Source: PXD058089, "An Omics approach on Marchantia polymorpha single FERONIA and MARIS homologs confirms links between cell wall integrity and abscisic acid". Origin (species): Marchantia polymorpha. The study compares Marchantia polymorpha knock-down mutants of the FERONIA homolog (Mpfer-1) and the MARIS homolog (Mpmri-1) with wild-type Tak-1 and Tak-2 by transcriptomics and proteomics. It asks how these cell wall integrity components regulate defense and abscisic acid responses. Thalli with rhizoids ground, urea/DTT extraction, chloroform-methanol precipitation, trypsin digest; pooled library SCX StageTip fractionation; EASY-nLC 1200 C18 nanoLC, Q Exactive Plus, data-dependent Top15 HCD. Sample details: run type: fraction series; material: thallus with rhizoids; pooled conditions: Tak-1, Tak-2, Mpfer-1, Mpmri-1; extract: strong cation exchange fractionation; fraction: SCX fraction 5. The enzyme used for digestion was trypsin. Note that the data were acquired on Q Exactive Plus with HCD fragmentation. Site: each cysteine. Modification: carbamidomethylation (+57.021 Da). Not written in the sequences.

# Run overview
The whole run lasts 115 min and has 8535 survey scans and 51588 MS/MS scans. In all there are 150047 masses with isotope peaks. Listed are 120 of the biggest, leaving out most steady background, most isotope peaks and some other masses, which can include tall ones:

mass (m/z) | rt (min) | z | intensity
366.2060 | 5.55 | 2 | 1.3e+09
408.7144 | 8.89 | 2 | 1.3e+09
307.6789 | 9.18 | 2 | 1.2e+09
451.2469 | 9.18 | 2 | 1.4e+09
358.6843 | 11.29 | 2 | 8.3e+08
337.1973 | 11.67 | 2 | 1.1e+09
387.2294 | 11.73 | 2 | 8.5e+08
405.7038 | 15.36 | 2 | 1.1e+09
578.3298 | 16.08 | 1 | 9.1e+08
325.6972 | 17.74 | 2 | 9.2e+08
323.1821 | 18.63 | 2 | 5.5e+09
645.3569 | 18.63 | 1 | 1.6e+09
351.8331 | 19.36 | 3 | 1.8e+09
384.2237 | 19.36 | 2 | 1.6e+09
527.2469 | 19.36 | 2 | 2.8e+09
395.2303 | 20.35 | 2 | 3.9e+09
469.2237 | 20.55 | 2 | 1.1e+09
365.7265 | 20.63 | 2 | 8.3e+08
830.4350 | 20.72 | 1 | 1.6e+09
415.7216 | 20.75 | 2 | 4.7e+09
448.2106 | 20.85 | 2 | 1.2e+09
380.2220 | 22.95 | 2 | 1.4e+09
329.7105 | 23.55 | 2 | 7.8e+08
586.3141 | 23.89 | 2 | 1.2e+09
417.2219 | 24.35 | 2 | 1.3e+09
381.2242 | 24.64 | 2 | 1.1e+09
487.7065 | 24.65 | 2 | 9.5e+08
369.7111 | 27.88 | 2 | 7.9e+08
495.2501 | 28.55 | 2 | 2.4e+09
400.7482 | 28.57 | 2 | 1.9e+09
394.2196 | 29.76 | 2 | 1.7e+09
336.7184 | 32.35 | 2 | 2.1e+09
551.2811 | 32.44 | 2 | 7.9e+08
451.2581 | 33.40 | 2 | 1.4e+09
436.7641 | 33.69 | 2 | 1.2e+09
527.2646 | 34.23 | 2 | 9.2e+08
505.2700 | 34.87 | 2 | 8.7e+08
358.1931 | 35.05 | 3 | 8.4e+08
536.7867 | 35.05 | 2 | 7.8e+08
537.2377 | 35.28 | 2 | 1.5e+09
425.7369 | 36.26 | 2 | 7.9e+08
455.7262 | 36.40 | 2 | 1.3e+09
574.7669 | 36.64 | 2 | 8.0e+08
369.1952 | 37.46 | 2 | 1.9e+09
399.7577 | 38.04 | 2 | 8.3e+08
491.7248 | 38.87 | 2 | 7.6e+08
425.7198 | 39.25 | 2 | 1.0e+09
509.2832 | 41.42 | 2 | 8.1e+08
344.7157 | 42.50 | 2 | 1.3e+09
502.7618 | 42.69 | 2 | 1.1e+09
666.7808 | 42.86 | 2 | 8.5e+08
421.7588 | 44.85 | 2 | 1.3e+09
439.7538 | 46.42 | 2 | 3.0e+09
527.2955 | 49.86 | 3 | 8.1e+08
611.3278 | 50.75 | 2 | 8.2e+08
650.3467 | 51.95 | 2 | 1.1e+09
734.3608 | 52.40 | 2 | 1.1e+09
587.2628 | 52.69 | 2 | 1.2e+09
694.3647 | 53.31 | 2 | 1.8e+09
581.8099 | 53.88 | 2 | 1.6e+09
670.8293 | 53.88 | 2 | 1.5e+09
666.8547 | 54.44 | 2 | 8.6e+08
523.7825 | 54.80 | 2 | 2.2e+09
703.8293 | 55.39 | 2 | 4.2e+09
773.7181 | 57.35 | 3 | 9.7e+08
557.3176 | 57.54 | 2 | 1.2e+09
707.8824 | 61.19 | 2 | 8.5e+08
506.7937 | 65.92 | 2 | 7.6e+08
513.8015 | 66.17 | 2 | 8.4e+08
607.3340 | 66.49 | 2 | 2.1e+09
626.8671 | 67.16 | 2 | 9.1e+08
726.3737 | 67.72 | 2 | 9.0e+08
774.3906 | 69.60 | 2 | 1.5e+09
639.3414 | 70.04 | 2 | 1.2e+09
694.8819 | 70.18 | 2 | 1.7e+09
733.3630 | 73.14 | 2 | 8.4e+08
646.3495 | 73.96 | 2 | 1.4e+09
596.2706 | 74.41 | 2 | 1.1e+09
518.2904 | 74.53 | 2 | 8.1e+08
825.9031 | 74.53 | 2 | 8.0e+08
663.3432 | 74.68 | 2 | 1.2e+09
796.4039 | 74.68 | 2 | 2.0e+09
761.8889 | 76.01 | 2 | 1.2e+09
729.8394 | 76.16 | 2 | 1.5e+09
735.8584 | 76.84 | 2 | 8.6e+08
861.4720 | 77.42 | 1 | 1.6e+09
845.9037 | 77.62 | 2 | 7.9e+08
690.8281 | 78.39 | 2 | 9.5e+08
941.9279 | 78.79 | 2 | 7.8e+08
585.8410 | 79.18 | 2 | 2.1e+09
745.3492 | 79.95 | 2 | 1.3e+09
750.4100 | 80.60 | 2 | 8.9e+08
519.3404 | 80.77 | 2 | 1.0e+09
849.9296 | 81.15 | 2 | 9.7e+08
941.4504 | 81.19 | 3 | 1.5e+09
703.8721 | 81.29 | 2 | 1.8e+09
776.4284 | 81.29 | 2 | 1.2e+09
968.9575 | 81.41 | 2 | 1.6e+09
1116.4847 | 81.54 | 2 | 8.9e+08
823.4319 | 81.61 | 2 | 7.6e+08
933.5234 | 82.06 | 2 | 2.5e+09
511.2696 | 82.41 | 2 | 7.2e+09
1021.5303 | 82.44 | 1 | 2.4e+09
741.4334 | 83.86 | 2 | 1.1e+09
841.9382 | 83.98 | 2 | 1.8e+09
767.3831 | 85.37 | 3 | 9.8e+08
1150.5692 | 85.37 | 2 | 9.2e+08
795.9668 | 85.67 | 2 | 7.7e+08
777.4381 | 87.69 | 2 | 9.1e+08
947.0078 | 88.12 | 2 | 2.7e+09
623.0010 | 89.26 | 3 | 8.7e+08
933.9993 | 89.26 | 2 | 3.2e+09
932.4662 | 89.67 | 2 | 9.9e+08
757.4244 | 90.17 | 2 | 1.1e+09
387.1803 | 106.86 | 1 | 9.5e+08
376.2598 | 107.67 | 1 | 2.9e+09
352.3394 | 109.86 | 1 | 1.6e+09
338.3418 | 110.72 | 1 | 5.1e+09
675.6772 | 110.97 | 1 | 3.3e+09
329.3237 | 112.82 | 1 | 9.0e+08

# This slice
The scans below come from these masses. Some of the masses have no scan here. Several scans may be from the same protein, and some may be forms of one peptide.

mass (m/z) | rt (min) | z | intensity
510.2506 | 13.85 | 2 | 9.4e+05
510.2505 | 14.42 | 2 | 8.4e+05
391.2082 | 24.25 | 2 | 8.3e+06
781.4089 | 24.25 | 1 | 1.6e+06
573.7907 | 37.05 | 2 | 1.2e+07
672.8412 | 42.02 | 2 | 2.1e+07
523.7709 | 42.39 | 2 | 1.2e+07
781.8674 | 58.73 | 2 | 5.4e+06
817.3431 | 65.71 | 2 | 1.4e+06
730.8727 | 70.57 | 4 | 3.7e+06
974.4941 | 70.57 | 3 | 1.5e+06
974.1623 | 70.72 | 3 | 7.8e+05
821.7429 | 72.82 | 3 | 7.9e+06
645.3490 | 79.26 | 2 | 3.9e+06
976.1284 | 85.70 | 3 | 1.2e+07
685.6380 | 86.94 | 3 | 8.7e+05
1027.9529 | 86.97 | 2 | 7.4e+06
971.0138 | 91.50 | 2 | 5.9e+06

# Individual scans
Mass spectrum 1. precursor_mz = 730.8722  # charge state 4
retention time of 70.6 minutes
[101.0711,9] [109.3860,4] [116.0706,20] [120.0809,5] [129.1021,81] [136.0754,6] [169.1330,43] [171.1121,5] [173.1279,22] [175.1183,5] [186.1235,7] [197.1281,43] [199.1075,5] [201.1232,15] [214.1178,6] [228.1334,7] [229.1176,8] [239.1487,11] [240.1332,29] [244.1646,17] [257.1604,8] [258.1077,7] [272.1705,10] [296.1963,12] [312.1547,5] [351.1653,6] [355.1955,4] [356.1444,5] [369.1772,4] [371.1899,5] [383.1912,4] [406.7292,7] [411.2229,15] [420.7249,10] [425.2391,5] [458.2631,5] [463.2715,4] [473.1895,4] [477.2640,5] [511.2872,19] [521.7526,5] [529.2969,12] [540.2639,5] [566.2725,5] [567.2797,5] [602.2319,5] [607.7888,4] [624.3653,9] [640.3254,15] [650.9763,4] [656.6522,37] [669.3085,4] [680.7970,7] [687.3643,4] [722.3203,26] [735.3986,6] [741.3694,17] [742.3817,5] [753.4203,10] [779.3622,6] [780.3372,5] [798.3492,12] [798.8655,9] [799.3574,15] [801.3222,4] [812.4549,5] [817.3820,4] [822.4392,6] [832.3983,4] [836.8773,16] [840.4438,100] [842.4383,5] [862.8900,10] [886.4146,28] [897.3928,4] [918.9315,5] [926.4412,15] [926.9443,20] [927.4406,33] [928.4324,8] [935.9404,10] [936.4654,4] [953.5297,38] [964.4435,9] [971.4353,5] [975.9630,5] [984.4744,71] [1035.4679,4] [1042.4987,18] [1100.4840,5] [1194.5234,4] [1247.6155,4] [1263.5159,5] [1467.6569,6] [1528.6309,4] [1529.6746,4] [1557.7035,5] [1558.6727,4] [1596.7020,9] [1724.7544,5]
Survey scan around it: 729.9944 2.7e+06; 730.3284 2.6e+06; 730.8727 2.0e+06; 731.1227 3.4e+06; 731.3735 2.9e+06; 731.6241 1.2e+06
Top candidate: TVEKAPDVIPVVDEEEKPEESVEQKP
Estimated confidence: confident
Marked peaks:
101.0711 immonium Q
116.0706 y(1)
169.1330 int(PV-28)
173.1279 a(2)
197.1281 int(PV)
201.1232 b(2)
229.1176 int(VE)
244.1646 y(2)
257.1604 int(QK)
258.1077 int(EQ)
296.1963 int(PVV)
312.1547 b(3)-18
355.1955 y(3)-17
356.1444 int(PEE)
371.1899 b(7)^2
383.1912 int(APDV)
411.2229 int(PVVD)
420.7249 b(8)^2
425.2391 int(PDVI)
458.2631 b(4)
473.1895 int(VDEE)
477.2640 b(9)^2
511.2872 b(5)-18
521.7526 y(9)^2
529.2969 b(5)
540.2639 int(PVVDE)
656.6522 y(17)^3
669.3085 int(PVVDEE)
687.3643 y(6)
741.3694 b(7)
779.3622 y(13)^2
822.4392 b(8)-18
836.8773 y(14)^2
840.4438 b(8)
886.4146 y(15)^2
926.9443 y(16)-18^2
927.4406 y(8)-18
928.4324 y(8)-17
935.9404 y(16)^2
953.5297 b(9)
975.9630 y(17)-17^2
984.4744 y(17)^2
1042.4987 y(9)
1557.7035 y(13)

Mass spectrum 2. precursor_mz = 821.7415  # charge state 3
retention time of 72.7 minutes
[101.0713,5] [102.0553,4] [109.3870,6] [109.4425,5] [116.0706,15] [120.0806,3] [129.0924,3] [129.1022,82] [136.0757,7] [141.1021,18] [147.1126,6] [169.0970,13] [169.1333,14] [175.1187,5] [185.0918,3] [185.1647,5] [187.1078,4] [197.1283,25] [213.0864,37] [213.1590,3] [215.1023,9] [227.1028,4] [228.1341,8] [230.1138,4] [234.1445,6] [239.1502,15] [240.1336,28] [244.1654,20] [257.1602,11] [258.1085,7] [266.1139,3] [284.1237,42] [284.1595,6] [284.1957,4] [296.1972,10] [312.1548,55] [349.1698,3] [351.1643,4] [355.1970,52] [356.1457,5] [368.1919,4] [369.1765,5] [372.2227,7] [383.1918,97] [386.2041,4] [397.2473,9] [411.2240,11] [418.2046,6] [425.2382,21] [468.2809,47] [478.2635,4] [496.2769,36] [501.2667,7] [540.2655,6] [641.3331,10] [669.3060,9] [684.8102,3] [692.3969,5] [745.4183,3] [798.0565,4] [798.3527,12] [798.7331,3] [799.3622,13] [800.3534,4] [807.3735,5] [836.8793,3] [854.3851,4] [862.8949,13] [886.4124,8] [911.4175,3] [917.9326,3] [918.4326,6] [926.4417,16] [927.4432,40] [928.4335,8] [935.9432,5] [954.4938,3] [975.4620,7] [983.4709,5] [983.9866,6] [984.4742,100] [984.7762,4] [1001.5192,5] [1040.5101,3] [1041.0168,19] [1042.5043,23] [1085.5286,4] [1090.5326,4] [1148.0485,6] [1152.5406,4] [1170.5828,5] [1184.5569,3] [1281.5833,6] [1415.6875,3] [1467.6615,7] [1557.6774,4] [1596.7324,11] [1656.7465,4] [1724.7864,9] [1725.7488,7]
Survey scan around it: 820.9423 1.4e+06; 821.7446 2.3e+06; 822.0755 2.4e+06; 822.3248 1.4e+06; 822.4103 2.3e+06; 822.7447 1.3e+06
Against scan 1, this peptide measures about 457.26 Da lighter. Recurring here: scan 1's y(1), y(2), y(9), y(14)^2, y(15)^2, y(16)^2 and y(17)^2. Moved by the same mass: that scan's b(8) to 383.1918 (b(4) here), b(9) to 496.2769 (b(5) here).
Top candidate: APDVIPVVDEEEKPEESVEQKP
Estimated confidence: confident
Marked peaks:
101.0713 immonium Q
102.0553 immonium E
116.0706 y(1)
141.1021 a(2)
169.0970 b(2)
169.1333 int(PV-28)
185.0918 int(PD-28)
185.1647 int(VI-28)
187.1078 int(SV)
197.1283 int(PV)
213.0864 int(PD)
213.1590 int(VI)
215.1023 int(DV)
227.1028 int(PE)
230.1138 int(EQ-28)
244.1654 y(2)
257.1602 int(QK)
258.1085 int(EQ)
266.1139 b(3)-18
284.1237 b(3)
296.1972 int(PVV)
312.1548 int(PDV)
355.1970 y(3)-17
356.1457 int(PEE)
368.1919 int(EQK-18)
372.2227 y(3)
383.1918 b(4)
386.2041 int(EQK)
411.2240 int(PVVD)
425.2382 int(PDVI)
468.2809 a(5)
478.2635 b(5)-18
496.2769 b(5)
501.2667 y(4)
540.2655 int(PVVDE)
669.3060 int(PVVDEE)
692.3969 b(7)
836.8793 y(14)^2
886.4124 y(15)^2
927.4432 y(8)-18
935.9432 y(16)^2
975.4620 y(17)-18^2
984.4742 y(17)^2
1041.0168 y(18)^2
1042.5043 y(9)

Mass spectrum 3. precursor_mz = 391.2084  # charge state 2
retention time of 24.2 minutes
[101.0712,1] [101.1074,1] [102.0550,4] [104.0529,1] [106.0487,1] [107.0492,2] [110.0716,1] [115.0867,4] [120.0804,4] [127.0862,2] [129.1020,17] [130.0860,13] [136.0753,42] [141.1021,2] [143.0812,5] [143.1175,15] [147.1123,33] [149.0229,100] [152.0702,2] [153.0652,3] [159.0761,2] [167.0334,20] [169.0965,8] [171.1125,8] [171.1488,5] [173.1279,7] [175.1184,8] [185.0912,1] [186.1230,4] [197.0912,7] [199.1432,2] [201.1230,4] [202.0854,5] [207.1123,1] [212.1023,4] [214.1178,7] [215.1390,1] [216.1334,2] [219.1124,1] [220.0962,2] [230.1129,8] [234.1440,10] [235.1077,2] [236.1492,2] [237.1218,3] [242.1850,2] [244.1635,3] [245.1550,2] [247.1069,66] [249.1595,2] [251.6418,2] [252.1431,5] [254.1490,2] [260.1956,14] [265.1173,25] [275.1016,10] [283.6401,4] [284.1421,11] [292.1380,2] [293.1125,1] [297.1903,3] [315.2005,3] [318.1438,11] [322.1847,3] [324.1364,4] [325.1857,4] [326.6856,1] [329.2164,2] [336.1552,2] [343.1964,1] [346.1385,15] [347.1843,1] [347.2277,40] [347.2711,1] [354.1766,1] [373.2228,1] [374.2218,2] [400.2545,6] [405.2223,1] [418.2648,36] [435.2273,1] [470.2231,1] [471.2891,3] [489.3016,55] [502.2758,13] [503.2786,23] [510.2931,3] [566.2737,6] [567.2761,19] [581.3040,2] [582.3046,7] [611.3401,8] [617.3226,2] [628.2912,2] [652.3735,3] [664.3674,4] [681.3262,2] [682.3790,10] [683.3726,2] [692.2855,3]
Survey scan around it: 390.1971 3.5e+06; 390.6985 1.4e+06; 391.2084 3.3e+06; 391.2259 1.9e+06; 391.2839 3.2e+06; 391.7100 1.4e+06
Top candidate: EYAASLK
Estimated confidence: confident
Marked peaks:
101.1074 immonium K
102.0550 a(1)
129.1020 y(1)-18
130.0860 y(1)-17
136.0753 immonium Y
147.1123 y(1)
201.1230 y(4)-17^2
212.1023 int(AAS-18)
230.1129 int(AAS)
236.1492 y(5)-18^2
242.1850 y(2)-18
245.1550 y(5)^2
260.1956 y(2)
265.1173 a(2)
275.1016 b(2)-18
293.1125 b(2)
326.6856 y(6)^2
329.2164 y(3)-18
336.1552 a(3)
343.1964 int(AASL)
346.1385 b(3)-18
347.2277 y(3)
400.2545 y(4)-18
418.2648 y(4)
471.2891 y(5)-18
489.3016 y(5)

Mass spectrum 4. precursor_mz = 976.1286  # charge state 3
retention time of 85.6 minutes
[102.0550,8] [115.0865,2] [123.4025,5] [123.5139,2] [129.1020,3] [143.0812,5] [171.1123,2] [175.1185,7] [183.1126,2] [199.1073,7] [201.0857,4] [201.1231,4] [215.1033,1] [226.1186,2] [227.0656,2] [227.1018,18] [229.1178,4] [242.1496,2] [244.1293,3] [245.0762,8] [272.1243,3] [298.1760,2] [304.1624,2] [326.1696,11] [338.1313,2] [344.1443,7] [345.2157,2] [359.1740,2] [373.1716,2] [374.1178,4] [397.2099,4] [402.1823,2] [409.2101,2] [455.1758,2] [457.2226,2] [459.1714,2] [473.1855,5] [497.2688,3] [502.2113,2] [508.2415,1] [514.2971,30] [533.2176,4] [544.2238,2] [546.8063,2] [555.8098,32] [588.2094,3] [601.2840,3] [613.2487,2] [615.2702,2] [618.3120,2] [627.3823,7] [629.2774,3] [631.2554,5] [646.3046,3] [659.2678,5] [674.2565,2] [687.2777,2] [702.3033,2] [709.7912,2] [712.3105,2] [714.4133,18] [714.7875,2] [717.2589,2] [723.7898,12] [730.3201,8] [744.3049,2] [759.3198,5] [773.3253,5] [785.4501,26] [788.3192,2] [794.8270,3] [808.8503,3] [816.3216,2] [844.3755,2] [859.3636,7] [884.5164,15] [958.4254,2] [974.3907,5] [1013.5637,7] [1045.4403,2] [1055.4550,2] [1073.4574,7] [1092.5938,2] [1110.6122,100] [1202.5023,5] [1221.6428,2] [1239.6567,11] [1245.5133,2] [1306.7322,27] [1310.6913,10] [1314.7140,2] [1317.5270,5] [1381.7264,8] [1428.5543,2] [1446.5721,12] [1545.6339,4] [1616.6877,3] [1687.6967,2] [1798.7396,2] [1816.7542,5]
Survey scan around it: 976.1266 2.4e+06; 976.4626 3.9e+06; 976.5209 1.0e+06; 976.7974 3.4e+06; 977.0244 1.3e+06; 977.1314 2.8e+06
Top candidate: DKEEEVEDVEDEVAAEPEVASLPLER
Estimated confidence: confident
Marked peaks:
102.0550 immonium E
115.0865 int(AA-28)
143.0812 int(AA)
171.1123 int(VA)
175.1185 y(1)
183.1126 int(SL-18)
201.0857 int(AE)
201.1231 int(SL)
215.1033 int(DV)
226.1186 b(2)-18
227.0656 int(ED-18)
227.1018 b(2)-17
229.1178 int(EV)
242.1496 int(VAA)
244.1293 b(2)
245.0762 int(ED)
272.1243 int(AAE)
298.1760 int(SLP)
304.1624 y(2)
326.1696 int(PEV)
344.1443 int(VED)
373.1716 b(3)
374.1178 int(EDE)
397.2099 int(PEVA)
459.1714 int(DVED)
473.1855 int(EVED)
497.2688 y(4)-17
502.2113 b(4)
514.2971 y(4)
546.8063 y(10)-18^2
555.8098 y(10)^2
613.2487 b(5)-18
627.3823 y(5)
631.2554 b(5)
659.2678 b(11)^2
712.3105 b(6)-18
714.4133 y(6)
714.7875 b(12)-18^2
723.7898 b(12)^2
730.3201 b(6)
773.3253 b(13)^2
785.4501 y(7)
808.8503 b(14)^2
859.3636 b(7)
884.5164 y(8)
974.3907 b(8)
1013.5637 y(9)
1055.4550 b(9)-18
1073.4574 b(9)
1092.5938 y(10)-18
1110.6122 y(10)
1202.5023 b(10)
1221.6428 y(11)-18
1239.6567 y(11)
1310.6913 y(12)
1317.5270 b(11)
1381.7264 y(13)
1428.5543 b(12)-18
1446.5721 b(12)
1545.6339 b(13)
1616.6877 b(14)
1687.6967 b(15)
1798.7396 b(16)-18
1816.7542 b(16)

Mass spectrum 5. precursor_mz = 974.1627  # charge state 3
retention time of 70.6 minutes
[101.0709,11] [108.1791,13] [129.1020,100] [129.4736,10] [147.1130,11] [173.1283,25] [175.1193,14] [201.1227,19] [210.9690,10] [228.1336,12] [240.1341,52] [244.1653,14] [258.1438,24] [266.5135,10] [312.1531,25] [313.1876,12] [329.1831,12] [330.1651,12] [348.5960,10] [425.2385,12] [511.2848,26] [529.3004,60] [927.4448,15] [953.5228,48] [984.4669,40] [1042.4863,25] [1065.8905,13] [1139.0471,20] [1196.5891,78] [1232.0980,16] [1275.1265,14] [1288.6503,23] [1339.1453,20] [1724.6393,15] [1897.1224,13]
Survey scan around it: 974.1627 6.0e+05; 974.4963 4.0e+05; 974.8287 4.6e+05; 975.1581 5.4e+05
Same neutral mass as scan 1, at another charge and at about the same time. The peaks in common include scan 1's b(2), b(5), b(9), y(2), y(9) and y(17)^2.
Top candidate: TVEKAPDVIPVVDEEEKPEESVEQKP
Estimated confidence: fairly confident
Marked peaks:
101.0709 immonium Q
173.1283 a(2)
201.1227 b(2)
240.1341 int(EK-18)
244.1653 y(2)
258.1438 int(EK)
312.1531 b(3)-18
329.1831 int(EKA)
330.1651 b(3)
425.2385 int(PDVI)
511.2848 b(5)-18
529.3004 b(5)
927.4448 y(8)-18
953.5228 b(9)
984.4669 y(17)^2
1042.4863 y(9)
1139.0471 y(20)-18^2
1196.5891 y(21)^2
1232.0980 y(22)^2
1275.1265 b(23)^2
1339.1453 b(24)^2

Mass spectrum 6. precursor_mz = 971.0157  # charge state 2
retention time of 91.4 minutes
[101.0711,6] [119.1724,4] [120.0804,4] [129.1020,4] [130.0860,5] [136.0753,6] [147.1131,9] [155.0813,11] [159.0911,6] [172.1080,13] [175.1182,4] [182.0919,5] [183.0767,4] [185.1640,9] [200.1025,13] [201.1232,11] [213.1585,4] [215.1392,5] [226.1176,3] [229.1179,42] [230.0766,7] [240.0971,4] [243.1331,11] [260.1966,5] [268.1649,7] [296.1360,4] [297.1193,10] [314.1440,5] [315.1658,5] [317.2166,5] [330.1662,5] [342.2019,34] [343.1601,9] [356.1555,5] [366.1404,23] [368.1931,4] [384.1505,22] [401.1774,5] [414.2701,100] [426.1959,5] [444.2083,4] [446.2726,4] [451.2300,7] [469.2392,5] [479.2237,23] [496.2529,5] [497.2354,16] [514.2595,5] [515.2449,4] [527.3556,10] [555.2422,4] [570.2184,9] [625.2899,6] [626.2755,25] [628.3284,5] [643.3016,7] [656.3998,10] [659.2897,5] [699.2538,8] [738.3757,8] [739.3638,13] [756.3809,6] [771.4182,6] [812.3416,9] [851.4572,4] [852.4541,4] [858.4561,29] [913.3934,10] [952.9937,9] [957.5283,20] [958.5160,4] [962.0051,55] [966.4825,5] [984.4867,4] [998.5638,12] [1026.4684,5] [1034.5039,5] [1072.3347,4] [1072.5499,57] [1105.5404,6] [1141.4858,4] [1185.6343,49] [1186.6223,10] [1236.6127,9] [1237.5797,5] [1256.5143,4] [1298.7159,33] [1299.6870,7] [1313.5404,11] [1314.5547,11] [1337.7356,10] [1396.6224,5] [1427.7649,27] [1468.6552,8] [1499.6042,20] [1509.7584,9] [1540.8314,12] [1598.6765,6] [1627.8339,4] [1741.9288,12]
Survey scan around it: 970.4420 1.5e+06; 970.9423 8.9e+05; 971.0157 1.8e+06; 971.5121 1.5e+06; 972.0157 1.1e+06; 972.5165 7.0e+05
Top candidate: QAGGSLELLDVSDELPGLK
Estimated confidence: confident
Marked peaks:
101.0711 a(1)
129.1020 y(1)-18
130.0860 y(1)-17
147.1131 y(1)
155.0813 int(PG)
172.1080 a(2)
182.0919 b(2)-18
183.0767 b(2)-17
200.1025 b(2)
201.1232 int(SL)
215.1392 int(LE-28)
229.1179 int(LD)
240.0971 b(3)-17
243.1331 int(LE)
260.1966 y(2)
268.1649 int(LPG)
296.1360 b(4)-18
297.1193 b(4)-17
314.1440 b(4)
315.1658 int(GGSL)
317.2166 y(3)
330.1662 int(SLE)
342.2019 int(LLD)
384.1505 b(5)-17
401.1774 b(5)
414.2701 y(4)
496.2529 b(6)-18
497.2354 b(6)-17
514.2595 b(6)
527.3556 y(5)
625.2899 b(7)-18
626.2755 b(7)-17
643.3016 b(7)
656.3998 y(6)
738.3757 b(8)-18
739.3638 b(8)-17
756.3809 b(8)
771.4182 y(7)
851.4572 b(9)-18
852.4541 b(9)-17
858.4561 y(8)
957.5283 y(9)
962.0051 p-18^2
966.4825 b(10)-18
984.4867 b(10)
1072.5499 y(10)
1185.6343 y(11)
1298.7159 y(12)
1427.7649 y(13)
1509.7584 b(15)-18
1540.8314 y(14)
1741.9288 y(17)

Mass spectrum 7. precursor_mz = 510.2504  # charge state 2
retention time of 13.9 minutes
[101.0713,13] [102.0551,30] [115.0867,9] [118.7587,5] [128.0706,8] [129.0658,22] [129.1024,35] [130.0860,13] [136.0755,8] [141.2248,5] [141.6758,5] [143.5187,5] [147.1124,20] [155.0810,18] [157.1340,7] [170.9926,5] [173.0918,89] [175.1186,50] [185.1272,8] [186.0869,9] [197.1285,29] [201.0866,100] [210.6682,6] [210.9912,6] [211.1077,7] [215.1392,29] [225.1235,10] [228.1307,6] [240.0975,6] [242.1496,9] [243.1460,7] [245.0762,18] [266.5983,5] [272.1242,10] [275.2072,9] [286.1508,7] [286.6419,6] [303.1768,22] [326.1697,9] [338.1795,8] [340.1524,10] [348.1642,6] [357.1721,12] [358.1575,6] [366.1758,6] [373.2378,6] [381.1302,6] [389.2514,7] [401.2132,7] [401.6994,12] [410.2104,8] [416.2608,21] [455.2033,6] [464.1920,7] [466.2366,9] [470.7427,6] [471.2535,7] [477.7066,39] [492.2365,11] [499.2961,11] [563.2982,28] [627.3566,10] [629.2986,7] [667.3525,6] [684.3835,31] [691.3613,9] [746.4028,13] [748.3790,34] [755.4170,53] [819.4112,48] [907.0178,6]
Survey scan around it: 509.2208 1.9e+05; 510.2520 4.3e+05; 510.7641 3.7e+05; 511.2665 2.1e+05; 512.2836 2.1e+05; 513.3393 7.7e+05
Top candidate: AEAGQM[Oxidation]LQR
Estimated confidence: confident
Marked peaks:
101.0713 immonium Q
102.0551 immonium E
173.0918 a(2)
175.1186 y(1)
201.0866 b(2)
272.1242 b(3)
286.1508 y(2)-17
303.1768 y(2)
366.1758 y(6)-17^2
401.6994 y(7)-17^2
410.2104 y(7)^2
416.2608 y(3)
499.2961 y(4)-64
563.2982 y(4)
627.3566 y(5)-64
691.3613 y(5)
748.3790 y(6)
755.4170 y(7)-64
819.4112 y(7)

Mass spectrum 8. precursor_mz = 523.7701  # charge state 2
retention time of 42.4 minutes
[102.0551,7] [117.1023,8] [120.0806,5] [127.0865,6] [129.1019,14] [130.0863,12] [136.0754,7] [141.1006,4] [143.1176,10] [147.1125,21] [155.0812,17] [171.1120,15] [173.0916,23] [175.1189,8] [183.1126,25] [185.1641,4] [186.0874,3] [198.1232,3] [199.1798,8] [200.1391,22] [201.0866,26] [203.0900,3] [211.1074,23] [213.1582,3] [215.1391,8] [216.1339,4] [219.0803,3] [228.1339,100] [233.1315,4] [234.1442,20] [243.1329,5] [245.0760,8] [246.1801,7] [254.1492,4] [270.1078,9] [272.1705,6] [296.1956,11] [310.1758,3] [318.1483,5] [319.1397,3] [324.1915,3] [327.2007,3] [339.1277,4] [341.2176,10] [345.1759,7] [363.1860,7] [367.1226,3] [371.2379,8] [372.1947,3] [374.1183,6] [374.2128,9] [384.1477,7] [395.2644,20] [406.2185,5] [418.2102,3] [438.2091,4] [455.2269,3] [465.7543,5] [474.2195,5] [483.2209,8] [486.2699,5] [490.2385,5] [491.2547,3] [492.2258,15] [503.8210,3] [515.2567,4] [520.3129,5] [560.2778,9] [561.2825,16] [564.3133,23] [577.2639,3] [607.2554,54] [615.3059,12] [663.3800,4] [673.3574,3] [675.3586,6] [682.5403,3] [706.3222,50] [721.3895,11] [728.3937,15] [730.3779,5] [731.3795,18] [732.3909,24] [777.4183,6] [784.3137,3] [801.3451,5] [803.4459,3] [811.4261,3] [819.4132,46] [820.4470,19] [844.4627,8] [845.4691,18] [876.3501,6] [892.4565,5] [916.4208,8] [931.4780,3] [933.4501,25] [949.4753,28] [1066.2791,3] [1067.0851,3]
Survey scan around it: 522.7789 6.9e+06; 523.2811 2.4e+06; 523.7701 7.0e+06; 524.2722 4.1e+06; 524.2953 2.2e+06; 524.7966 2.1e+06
Top candidate: LNLVDEESK
Estimated confidence: confident
Marked peaks:
102.0551 immonium E
129.1019 y(1)-18
130.0863 y(1)-17
147.1125 y(1)
185.1641 int(LV-28)
200.1391 a(2)
211.1074 b(2)-17
213.1582 int(LV)
216.1339 y(2)-18
228.1339 b(2)
234.1442 y(2)
245.0760 int(DE)
324.1915 b(3)-17
327.2007 int(NLV)
341.2176 b(3)
345.1759 y(3)-18
363.1860 y(3)
374.1183 int(DEE)
474.2195 y(4)-18
492.2258 y(4)
515.2567 p-17^2
607.2554 y(5)
706.3222 y(6)
819.4132 y(7)
916.4208 y(8)-17
933.4501 y(8)

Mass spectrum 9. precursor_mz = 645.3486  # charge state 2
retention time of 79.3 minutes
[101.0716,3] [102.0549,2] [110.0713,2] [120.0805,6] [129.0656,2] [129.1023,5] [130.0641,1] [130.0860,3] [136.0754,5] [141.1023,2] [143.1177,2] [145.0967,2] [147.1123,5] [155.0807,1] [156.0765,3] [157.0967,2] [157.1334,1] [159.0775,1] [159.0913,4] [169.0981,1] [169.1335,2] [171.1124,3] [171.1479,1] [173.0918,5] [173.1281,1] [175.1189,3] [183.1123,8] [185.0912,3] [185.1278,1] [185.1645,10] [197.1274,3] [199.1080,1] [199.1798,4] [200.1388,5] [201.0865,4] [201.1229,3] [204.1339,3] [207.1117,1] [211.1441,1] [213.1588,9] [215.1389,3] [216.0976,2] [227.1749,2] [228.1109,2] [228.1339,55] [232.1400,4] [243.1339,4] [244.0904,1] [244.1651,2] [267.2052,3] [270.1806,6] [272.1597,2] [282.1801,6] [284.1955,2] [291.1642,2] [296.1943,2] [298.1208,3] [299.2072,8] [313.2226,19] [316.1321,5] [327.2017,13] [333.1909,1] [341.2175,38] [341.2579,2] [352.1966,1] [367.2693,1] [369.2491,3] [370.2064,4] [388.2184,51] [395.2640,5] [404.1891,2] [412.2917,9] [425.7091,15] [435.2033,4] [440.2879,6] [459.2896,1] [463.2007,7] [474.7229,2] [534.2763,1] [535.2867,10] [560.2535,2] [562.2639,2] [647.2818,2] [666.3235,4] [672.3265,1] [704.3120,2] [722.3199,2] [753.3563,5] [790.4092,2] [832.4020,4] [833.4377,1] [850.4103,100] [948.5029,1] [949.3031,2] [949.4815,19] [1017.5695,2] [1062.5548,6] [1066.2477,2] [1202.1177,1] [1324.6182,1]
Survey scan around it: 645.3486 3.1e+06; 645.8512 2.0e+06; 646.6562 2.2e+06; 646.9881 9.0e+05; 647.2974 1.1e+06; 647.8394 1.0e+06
Top candidate: AGVIVPSMFPSGK
Estimated confidence: confident
Marked peaks:
101.0716 a(2)
120.0805 immonium F
129.0656 b(2)
129.1023 y(1)-18
130.0860 y(1)-17
147.1123 y(1)
157.0967 int(GV)
169.1335 int(VP-28)
185.0912 int(PS)
185.1645 int(VI-28)
197.1274 int(VP)
200.1388 a(3)
204.1339 y(2)
213.1588 int(VI)
228.1339 b(3)
270.1806 int(GVI)
291.1642 y(3)
298.1208 int(PSM-18)
313.2226 a(4)
316.1321 int(PSM)
341.2175 b(4)
369.2491 int(GVIV)
370.2064 y(4)-18
388.2184 y(4)
412.2917 a(5)
425.7091 y(8)^2
440.2879 b(5)
463.2007 int(PSMF)
535.2867 y(5)
560.2535 int(PSMFP)
647.2818 int(PSMFPS)
666.3235 y(6)
753.3563 y(7)
832.4020 y(8)-18
850.4103 y(8)
949.4815 y(9)
1062.5548 y(10)

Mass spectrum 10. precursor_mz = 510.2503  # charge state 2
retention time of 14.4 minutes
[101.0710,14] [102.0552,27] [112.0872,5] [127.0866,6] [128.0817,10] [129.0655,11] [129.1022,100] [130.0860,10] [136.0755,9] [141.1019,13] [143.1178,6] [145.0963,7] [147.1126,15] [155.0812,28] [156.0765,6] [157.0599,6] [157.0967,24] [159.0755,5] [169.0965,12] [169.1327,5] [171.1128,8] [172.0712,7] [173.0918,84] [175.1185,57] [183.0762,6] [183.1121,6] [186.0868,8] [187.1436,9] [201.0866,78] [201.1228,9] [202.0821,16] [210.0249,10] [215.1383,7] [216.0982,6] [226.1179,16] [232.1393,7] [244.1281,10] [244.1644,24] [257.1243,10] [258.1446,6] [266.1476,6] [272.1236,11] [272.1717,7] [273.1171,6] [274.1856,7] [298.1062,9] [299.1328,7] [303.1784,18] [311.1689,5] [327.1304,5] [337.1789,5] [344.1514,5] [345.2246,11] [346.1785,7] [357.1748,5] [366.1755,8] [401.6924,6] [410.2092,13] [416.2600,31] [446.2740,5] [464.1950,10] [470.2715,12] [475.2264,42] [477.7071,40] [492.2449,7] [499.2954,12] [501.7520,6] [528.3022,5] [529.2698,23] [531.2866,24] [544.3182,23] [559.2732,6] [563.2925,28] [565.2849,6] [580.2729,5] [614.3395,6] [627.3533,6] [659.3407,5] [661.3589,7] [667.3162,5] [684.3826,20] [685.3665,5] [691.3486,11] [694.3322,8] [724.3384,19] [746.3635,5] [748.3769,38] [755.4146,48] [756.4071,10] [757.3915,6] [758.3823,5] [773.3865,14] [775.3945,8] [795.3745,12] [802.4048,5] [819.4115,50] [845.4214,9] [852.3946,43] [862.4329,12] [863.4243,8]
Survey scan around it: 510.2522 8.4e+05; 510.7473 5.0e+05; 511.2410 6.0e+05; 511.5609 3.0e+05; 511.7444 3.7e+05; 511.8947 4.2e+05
The same precursor as scan 7. Recurring here: that scan's y(1), y(2), y(3), y(4), y(5), y(6), y(7) and y(7)^2.
Top candidate: AEAGQM[Oxidation]LQR
Estimated confidence: confident
Marked peaks:
101.0710 immonium Q
102.0552 immonium E
112.0872 immonium R-17
173.0918 a(2)
175.1185 y(1)
183.0762 b(2)-18
201.0866 b(2)
244.1281 a(3)
257.1243 int(AGQ)
272.1236 b(3)
303.1784 y(2)
346.1785 y(5)^2
366.1755 y(6)-17^2
401.6924 y(7)-17^2
410.2092 y(7)^2
416.2600 y(3)
499.2954 y(4)-64
563.2925 y(4)
627.3533 y(5)-64
691.3486 y(5)
748.3769 y(6)
755.4146 y(7)-64
819.4115 y(7)

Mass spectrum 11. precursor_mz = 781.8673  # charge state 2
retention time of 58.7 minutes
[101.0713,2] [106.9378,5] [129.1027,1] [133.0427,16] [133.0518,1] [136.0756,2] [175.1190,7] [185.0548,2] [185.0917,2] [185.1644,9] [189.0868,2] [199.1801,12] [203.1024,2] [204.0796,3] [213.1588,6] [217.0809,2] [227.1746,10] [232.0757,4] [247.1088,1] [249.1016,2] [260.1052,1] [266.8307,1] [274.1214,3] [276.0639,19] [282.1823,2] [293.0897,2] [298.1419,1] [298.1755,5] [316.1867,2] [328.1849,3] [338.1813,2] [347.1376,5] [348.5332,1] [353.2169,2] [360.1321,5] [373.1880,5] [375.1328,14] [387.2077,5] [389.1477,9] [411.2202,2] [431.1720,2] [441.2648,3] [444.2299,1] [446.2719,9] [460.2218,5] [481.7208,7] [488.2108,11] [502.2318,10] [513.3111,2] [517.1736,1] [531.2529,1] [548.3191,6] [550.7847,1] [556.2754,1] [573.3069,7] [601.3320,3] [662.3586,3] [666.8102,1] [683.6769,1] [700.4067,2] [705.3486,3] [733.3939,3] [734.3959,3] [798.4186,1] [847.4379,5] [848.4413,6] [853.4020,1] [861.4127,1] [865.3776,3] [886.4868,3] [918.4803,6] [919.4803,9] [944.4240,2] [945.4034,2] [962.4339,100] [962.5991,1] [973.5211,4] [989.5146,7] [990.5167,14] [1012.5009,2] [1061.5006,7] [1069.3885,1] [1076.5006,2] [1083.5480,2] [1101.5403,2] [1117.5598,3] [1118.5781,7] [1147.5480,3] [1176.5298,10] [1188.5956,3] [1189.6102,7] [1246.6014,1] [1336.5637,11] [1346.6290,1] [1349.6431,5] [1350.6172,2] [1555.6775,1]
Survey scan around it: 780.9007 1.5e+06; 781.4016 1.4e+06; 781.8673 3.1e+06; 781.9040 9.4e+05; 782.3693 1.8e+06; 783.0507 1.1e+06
Top candidate: ILCDVPCSGDGTIR
Estimated confidence: confident
Marked peaks:
133.0427 immonium C(cam)
175.1190 y(1)
199.1801 a(2)
227.1746 b(2)
375.1328 int(CDV)
387.2077 b(3)
389.1477 int(LCD)
446.2719 y(4)
481.7208 y(9)^2
502.2318 b(4)
517.1736 int(PCSGD)
531.2529 y(10)^2
705.3486 y(7)
865.3776 y(8)
944.4240 y(9)-18
945.4034 b(8)
962.4339 y(9)
1061.5006 y(10)
1176.5298 y(11)
1336.5637 y(12)
Likely interfering peptide: LVCAQAANANPLYR/2 at m/z 780.90, with b(2) 213.1588, y(2) 338.1813, b(3) 373.1880, b(4) 444.2299, y(4) 548.3191, y(5) 662.3586, y(6) 733.3939, y(7) 847.4379, y(8) 918.4803, y(9) 989.5146

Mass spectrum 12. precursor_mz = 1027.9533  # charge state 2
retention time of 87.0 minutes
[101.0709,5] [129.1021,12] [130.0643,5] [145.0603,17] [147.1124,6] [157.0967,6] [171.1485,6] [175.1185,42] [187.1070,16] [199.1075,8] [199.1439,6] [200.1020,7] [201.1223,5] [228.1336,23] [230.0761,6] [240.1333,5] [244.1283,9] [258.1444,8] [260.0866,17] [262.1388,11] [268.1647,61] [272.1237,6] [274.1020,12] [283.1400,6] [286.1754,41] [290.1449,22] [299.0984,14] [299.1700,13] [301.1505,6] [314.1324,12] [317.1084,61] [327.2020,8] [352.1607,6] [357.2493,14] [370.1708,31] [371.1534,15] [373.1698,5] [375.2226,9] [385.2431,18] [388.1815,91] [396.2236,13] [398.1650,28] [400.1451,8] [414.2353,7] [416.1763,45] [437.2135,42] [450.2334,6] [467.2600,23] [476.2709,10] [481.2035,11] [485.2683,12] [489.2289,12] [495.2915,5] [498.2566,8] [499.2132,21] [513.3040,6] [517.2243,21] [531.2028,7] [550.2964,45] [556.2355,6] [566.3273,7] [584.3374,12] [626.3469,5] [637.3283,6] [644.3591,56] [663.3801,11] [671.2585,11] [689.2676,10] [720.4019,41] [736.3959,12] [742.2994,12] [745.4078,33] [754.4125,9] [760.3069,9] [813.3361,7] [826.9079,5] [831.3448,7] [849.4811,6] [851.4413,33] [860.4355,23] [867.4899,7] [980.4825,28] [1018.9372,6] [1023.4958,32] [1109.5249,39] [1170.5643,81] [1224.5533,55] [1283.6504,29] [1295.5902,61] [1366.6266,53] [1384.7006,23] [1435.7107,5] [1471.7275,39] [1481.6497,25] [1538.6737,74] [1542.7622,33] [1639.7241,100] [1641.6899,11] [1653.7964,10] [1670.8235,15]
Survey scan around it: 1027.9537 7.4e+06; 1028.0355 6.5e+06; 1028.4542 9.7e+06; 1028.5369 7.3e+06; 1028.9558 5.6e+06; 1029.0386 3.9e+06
Top candidate: SGDGVTGDAADEEMGLLFDR
Estimated confidence: confident
Marked peaks:
129.1021 int(GV-28)
145.0603 b(2)
157.0967 int(GV)
175.1185 y(1)
201.1223 int(VT)
230.0761 int(GDG)
240.1333 int(GVT-18)
258.1444 int(GVT)
260.0866 b(3)
272.1237 int(DGV)
274.1020 int(TGD)
290.1449 y(2)
299.0984 b(4)-18
317.1084 b(4)
373.1698 int(DGVT)
388.1815 a(5)
398.1650 b(5)-18
416.1763 b(5)
437.2135 y(3)
489.2289 a(6)
499.2132 b(6)-18
517.2243 b(6)
550.2964 y(4)
556.2355 b(7)-18
663.3801 y(5)
671.2585 b(8)-18
689.2676 b(8)
720.4019 y(6)
742.2994 b(9)-18
760.3069 b(9)
813.3361 b(10)-18
831.3448 b(10)
851.4413 y(7)
980.4825 y(8)
1018.9372 p-18^2
1109.5249 y(9)
1224.5533 y(10)
1295.5902 y(11)
1366.6266 y(12)
1481.6497 y(13)
1538.6737 y(14)
1639.7241 y(15)
Likely interfering peptide: VSVVQASTIFYDTPATLDK/2 at m/z 1028.04, with y(1) 147.1124, b(2) 187.1070, y(2) 262.1388, b(3) 286.1754, y(3) 375.2226, b(4) 385.2431, y(4) 476.2709, b(5) 513.3040, b(6) 584.3374, y(6) 644.3591, y(7) 745.4078, y(8) 860.4355, y(9) 1023.4958, y(10) 1170.5643, y(11) 1283.6504, y(12) 1384.7006, y(13) 1471.7275, y(14) 1542.7622, y(15) 1670.8235

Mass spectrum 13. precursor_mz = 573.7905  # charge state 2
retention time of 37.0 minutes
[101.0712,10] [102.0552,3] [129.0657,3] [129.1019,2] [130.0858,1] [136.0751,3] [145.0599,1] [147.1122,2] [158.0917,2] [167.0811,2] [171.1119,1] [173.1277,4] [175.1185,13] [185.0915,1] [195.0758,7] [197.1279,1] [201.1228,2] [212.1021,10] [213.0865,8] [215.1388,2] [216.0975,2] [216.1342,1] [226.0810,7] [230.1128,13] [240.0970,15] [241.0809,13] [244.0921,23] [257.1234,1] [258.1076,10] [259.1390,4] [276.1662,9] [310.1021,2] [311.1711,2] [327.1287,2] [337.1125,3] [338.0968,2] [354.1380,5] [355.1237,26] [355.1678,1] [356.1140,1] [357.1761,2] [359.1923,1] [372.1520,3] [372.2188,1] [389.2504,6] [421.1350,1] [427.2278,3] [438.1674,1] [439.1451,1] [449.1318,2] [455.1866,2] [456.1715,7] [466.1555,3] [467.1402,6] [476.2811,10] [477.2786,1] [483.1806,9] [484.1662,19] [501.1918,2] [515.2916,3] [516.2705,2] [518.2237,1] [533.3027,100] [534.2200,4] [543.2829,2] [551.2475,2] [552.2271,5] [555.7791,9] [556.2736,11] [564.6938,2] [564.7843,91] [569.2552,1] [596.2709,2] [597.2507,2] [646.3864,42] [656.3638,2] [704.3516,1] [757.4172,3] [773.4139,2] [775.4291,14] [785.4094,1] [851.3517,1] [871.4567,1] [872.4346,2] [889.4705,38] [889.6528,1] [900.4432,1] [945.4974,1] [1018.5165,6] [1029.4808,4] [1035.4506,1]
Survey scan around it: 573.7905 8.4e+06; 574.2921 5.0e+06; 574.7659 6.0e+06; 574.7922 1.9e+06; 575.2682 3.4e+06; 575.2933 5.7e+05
Top candidate: QENEIGSITR
Estimated confidence: confident
Marked peaks:
101.0712 a(1)
102.0552 immonium E
145.0599 int(GS)
158.0917 y(1)-17
171.1119 int(IG)
173.1277 int(SI-28)
175.1185 y(1)
197.1279 int(IT-18)
201.1228 int(SI)
215.1388 int(IT)
216.0975 int(EN-28)
226.0810 int(EN-18)
230.1128 a(2)
240.0970 b(2)-18
241.0809 b(2)-17
244.0921 int(EN)
258.1076 b(2)
259.1390 y(2)-17
276.1662 y(2)
354.1380 b(3)-18
355.1237 b(3)-17
357.1761 int(NEI)
359.1923 int(GSIT)
372.1520 b(3)
372.2188 y(3)-17
389.2504 y(3)
476.2811 y(4)
483.1806 b(4)-18
484.1662 b(4)-17
501.1918 b(4)
515.2916 y(5)-18
533.3027 y(5)
564.7843 p-18^2
596.2709 b(5)-18
597.2507 b(5)-17
646.3864 y(6)
757.4172 y(7)-18
775.4291 y(7)
871.4567 y(8)-18
889.4705 y(8)
1018.5165 y(9)

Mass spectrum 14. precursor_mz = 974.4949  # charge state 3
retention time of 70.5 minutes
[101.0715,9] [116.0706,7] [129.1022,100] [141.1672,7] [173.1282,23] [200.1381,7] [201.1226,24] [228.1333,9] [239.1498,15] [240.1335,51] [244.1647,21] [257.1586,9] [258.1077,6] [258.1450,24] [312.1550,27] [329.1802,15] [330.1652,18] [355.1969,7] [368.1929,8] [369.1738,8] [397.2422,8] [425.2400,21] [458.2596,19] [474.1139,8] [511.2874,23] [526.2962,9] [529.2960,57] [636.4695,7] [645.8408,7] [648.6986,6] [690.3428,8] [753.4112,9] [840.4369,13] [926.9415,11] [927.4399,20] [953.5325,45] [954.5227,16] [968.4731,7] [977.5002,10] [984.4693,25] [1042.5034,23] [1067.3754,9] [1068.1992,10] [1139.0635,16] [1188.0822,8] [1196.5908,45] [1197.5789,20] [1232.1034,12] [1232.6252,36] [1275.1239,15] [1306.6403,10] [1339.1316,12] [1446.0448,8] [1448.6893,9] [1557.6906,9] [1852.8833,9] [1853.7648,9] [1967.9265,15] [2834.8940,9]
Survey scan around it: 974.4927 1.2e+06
Top candidate: TVEKAPDVIPVVDEEEKPEESVEQKP with an M+1 precursor
Estimated confidence: fairly confident
Marked peaks:
101.0715 immonium Q
116.0706 y(1)
173.1282 a(2)
200.1381 int(KA)
201.1226 b(2)
240.1335 int(EK-18)
244.1647 y(2)
257.1586 int(QK)
258.1077 int(EQ)
258.1450 int(EK)
312.1550 b(3)-18
329.1802 int(EKA)
330.1652 b(3)
355.1969 y(3)-17
425.2400 int(PDVI)
458.2596 b(4)
511.2874 b(5)-18
529.2960 b(5)
840.4369 b(8)
926.9415 y(16)-18^2
927.4399 y(8)-18
953.5325 b(9)
968.4731 p-17^3
984.4693 y(17)^2
1042.5034 y(9)
1139.0635 y(20)-18^2
1188.0822 y(21)-17^2
1196.5908 y(21)^2
1232.1034 y(22)^2
1275.1239 b(23)^2
1852.8833 y(16)-18
1967.9265 y(17)

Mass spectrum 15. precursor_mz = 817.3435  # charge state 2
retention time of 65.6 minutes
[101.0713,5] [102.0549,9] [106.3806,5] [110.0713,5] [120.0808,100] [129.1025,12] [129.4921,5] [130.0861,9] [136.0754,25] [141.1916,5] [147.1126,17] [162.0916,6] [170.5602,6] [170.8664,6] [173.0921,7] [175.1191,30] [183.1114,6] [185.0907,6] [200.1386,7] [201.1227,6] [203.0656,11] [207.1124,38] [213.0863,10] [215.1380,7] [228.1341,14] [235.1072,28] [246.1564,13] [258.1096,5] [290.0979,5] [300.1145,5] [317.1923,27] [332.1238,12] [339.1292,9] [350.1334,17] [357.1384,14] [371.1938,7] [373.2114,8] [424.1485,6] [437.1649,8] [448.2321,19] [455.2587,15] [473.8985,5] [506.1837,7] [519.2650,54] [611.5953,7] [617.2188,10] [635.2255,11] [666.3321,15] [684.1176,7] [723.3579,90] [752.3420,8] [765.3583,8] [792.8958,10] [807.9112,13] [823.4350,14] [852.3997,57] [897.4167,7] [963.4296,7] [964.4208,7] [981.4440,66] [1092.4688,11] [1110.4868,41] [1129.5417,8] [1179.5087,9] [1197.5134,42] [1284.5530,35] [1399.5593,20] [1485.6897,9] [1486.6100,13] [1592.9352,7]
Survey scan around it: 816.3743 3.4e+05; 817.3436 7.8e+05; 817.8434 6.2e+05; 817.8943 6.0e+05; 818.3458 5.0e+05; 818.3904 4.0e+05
Top candidate: FSDSSEEEGFAMAAR
Estimated confidence: confident
Marked peaks:
102.0549 immonium E
120.0808 immonium F
175.1191 y(1)
203.0656 int(SD)
207.1124 a(2)
235.1072 b(2)
246.1564 y(2)
290.0979 int(SDS)
317.1923 y(3)
332.1238 b(3)-18
350.1334 b(3)
437.1649 b(4)
448.2321 y(4)
506.1837 b(5)-18
519.2650 y(5)
635.2255 b(6)-18
666.3321 y(6)
723.3579 y(7)
852.3997 y(8)
963.4296 y(9)-18
964.4208 y(9)-17
981.4440 y(9)
1092.4688 y(10)-18
1110.4868 y(10)
1179.5087 y(11)-18
1197.5134 y(11)
1284.5530 y(12)
1399.5593 y(13)
1486.6100 y(14)

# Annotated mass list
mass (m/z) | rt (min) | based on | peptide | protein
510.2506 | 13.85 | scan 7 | AEAGQM[Oxidation]LQR | SAM-dependent MTase RsmB/NOP-type domain-containing protein (A0AAF6AXL6)
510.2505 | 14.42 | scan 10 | AEAGQM[Oxidation]LQR | SAM-dependent MTase RsmB/NOP-type domain-containing protein (A0AAF6AXL6)
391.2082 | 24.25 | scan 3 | EYAASLK | SAM-dependent MTase RsmB/NOP-type domain-containing protein (A0AAF6AXL6)
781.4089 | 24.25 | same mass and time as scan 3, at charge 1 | EYAASLK | SAM-dependent MTase RsmB/NOP-type domain-containing protein (A0AAF6AXL6)
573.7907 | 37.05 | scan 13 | QENEIGSITR | SAM-dependent MTase RsmB/NOP-type domain-containing protein (A0AAF6AXL6)
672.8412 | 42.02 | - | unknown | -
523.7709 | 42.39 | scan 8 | LNLVDEESK | SAM-dependent MTase RsmB/NOP-type domain-containing protein (A0AAF6AXL6)
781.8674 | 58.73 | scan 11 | ILCDVPCSGDGTIR | SAM-dependent MTase RsmB/NOP-type domain-containing protein (A0AAF6AXL6)
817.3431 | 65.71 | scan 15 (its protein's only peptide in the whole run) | FSDSSEEEGFAMAAR | Protein AAR2 homolog (A0A176WBI5) (rests on one peptide)
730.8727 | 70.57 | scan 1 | TVEKAPDVIPVVDEEEKPEESVEQKP | SAM-dependent MTase RsmB/NOP-type domain-containing protein (A0AAF6AXL6)
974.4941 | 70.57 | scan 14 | TVEKAPDVIPVVDEEEKPEESVEQKP with an M+1 precursor | SAM-dependent MTase RsmB/NOP-type domain-containing protein (A0AAF6AXL6)
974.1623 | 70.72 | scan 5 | TVEKAPDVIPVVDEEEKPEESVEQKP | SAM-dependent MTase RsmB/NOP-type domain-containing protein (A0AAF6AXL6)
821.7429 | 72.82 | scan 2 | APDVIPVVDEEEKPEESVEQKP | SAM-dependent MTase RsmB/NOP-type domain-containing protein (A0AAF6AXL6)
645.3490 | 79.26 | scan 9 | AGVIVPSMFPSGK | SAM-dependent MTase RsmB/NOP-type domain-containing protein (A0AAF6AXL6)
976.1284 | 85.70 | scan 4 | DKEEEVEDVEDEVAAEPEVASLPLER | SAM-dependent MTase RsmB/NOP-type domain-containing protein (A0AAF6AXL6)
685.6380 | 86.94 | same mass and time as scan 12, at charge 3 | SGDGVTGDAADEEMGLLFDR | SAM-dependent MTase RsmB/NOP-type domain-containing protein (A0AAF6AXL6)
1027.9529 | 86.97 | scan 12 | SGDGVTGDAADEEMGLLFDR | SAM-dependent MTase RsmB/NOP-type domain-containing protein (A0AAF6AXL6)
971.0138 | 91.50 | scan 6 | QAGGSLELLDVSDELPGLK | SAM-dependent MTase RsmB/NOP-type domain-containing protein (A0AAF6AXL6)

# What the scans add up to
- Scans 1, 2, 3, 4, 5, 6, 7, 8, 9, 10, 11, 12, 13 and 14: 11 peptides of SAM-dependent MTase RsmB/NOP-type domain-containing protein (Mp_3g05200, A0AAF6AXL6). These scans cover residues 162-171, 267-307, 367-385, 413-425, 458-483 and 822-865 of its 865 residues.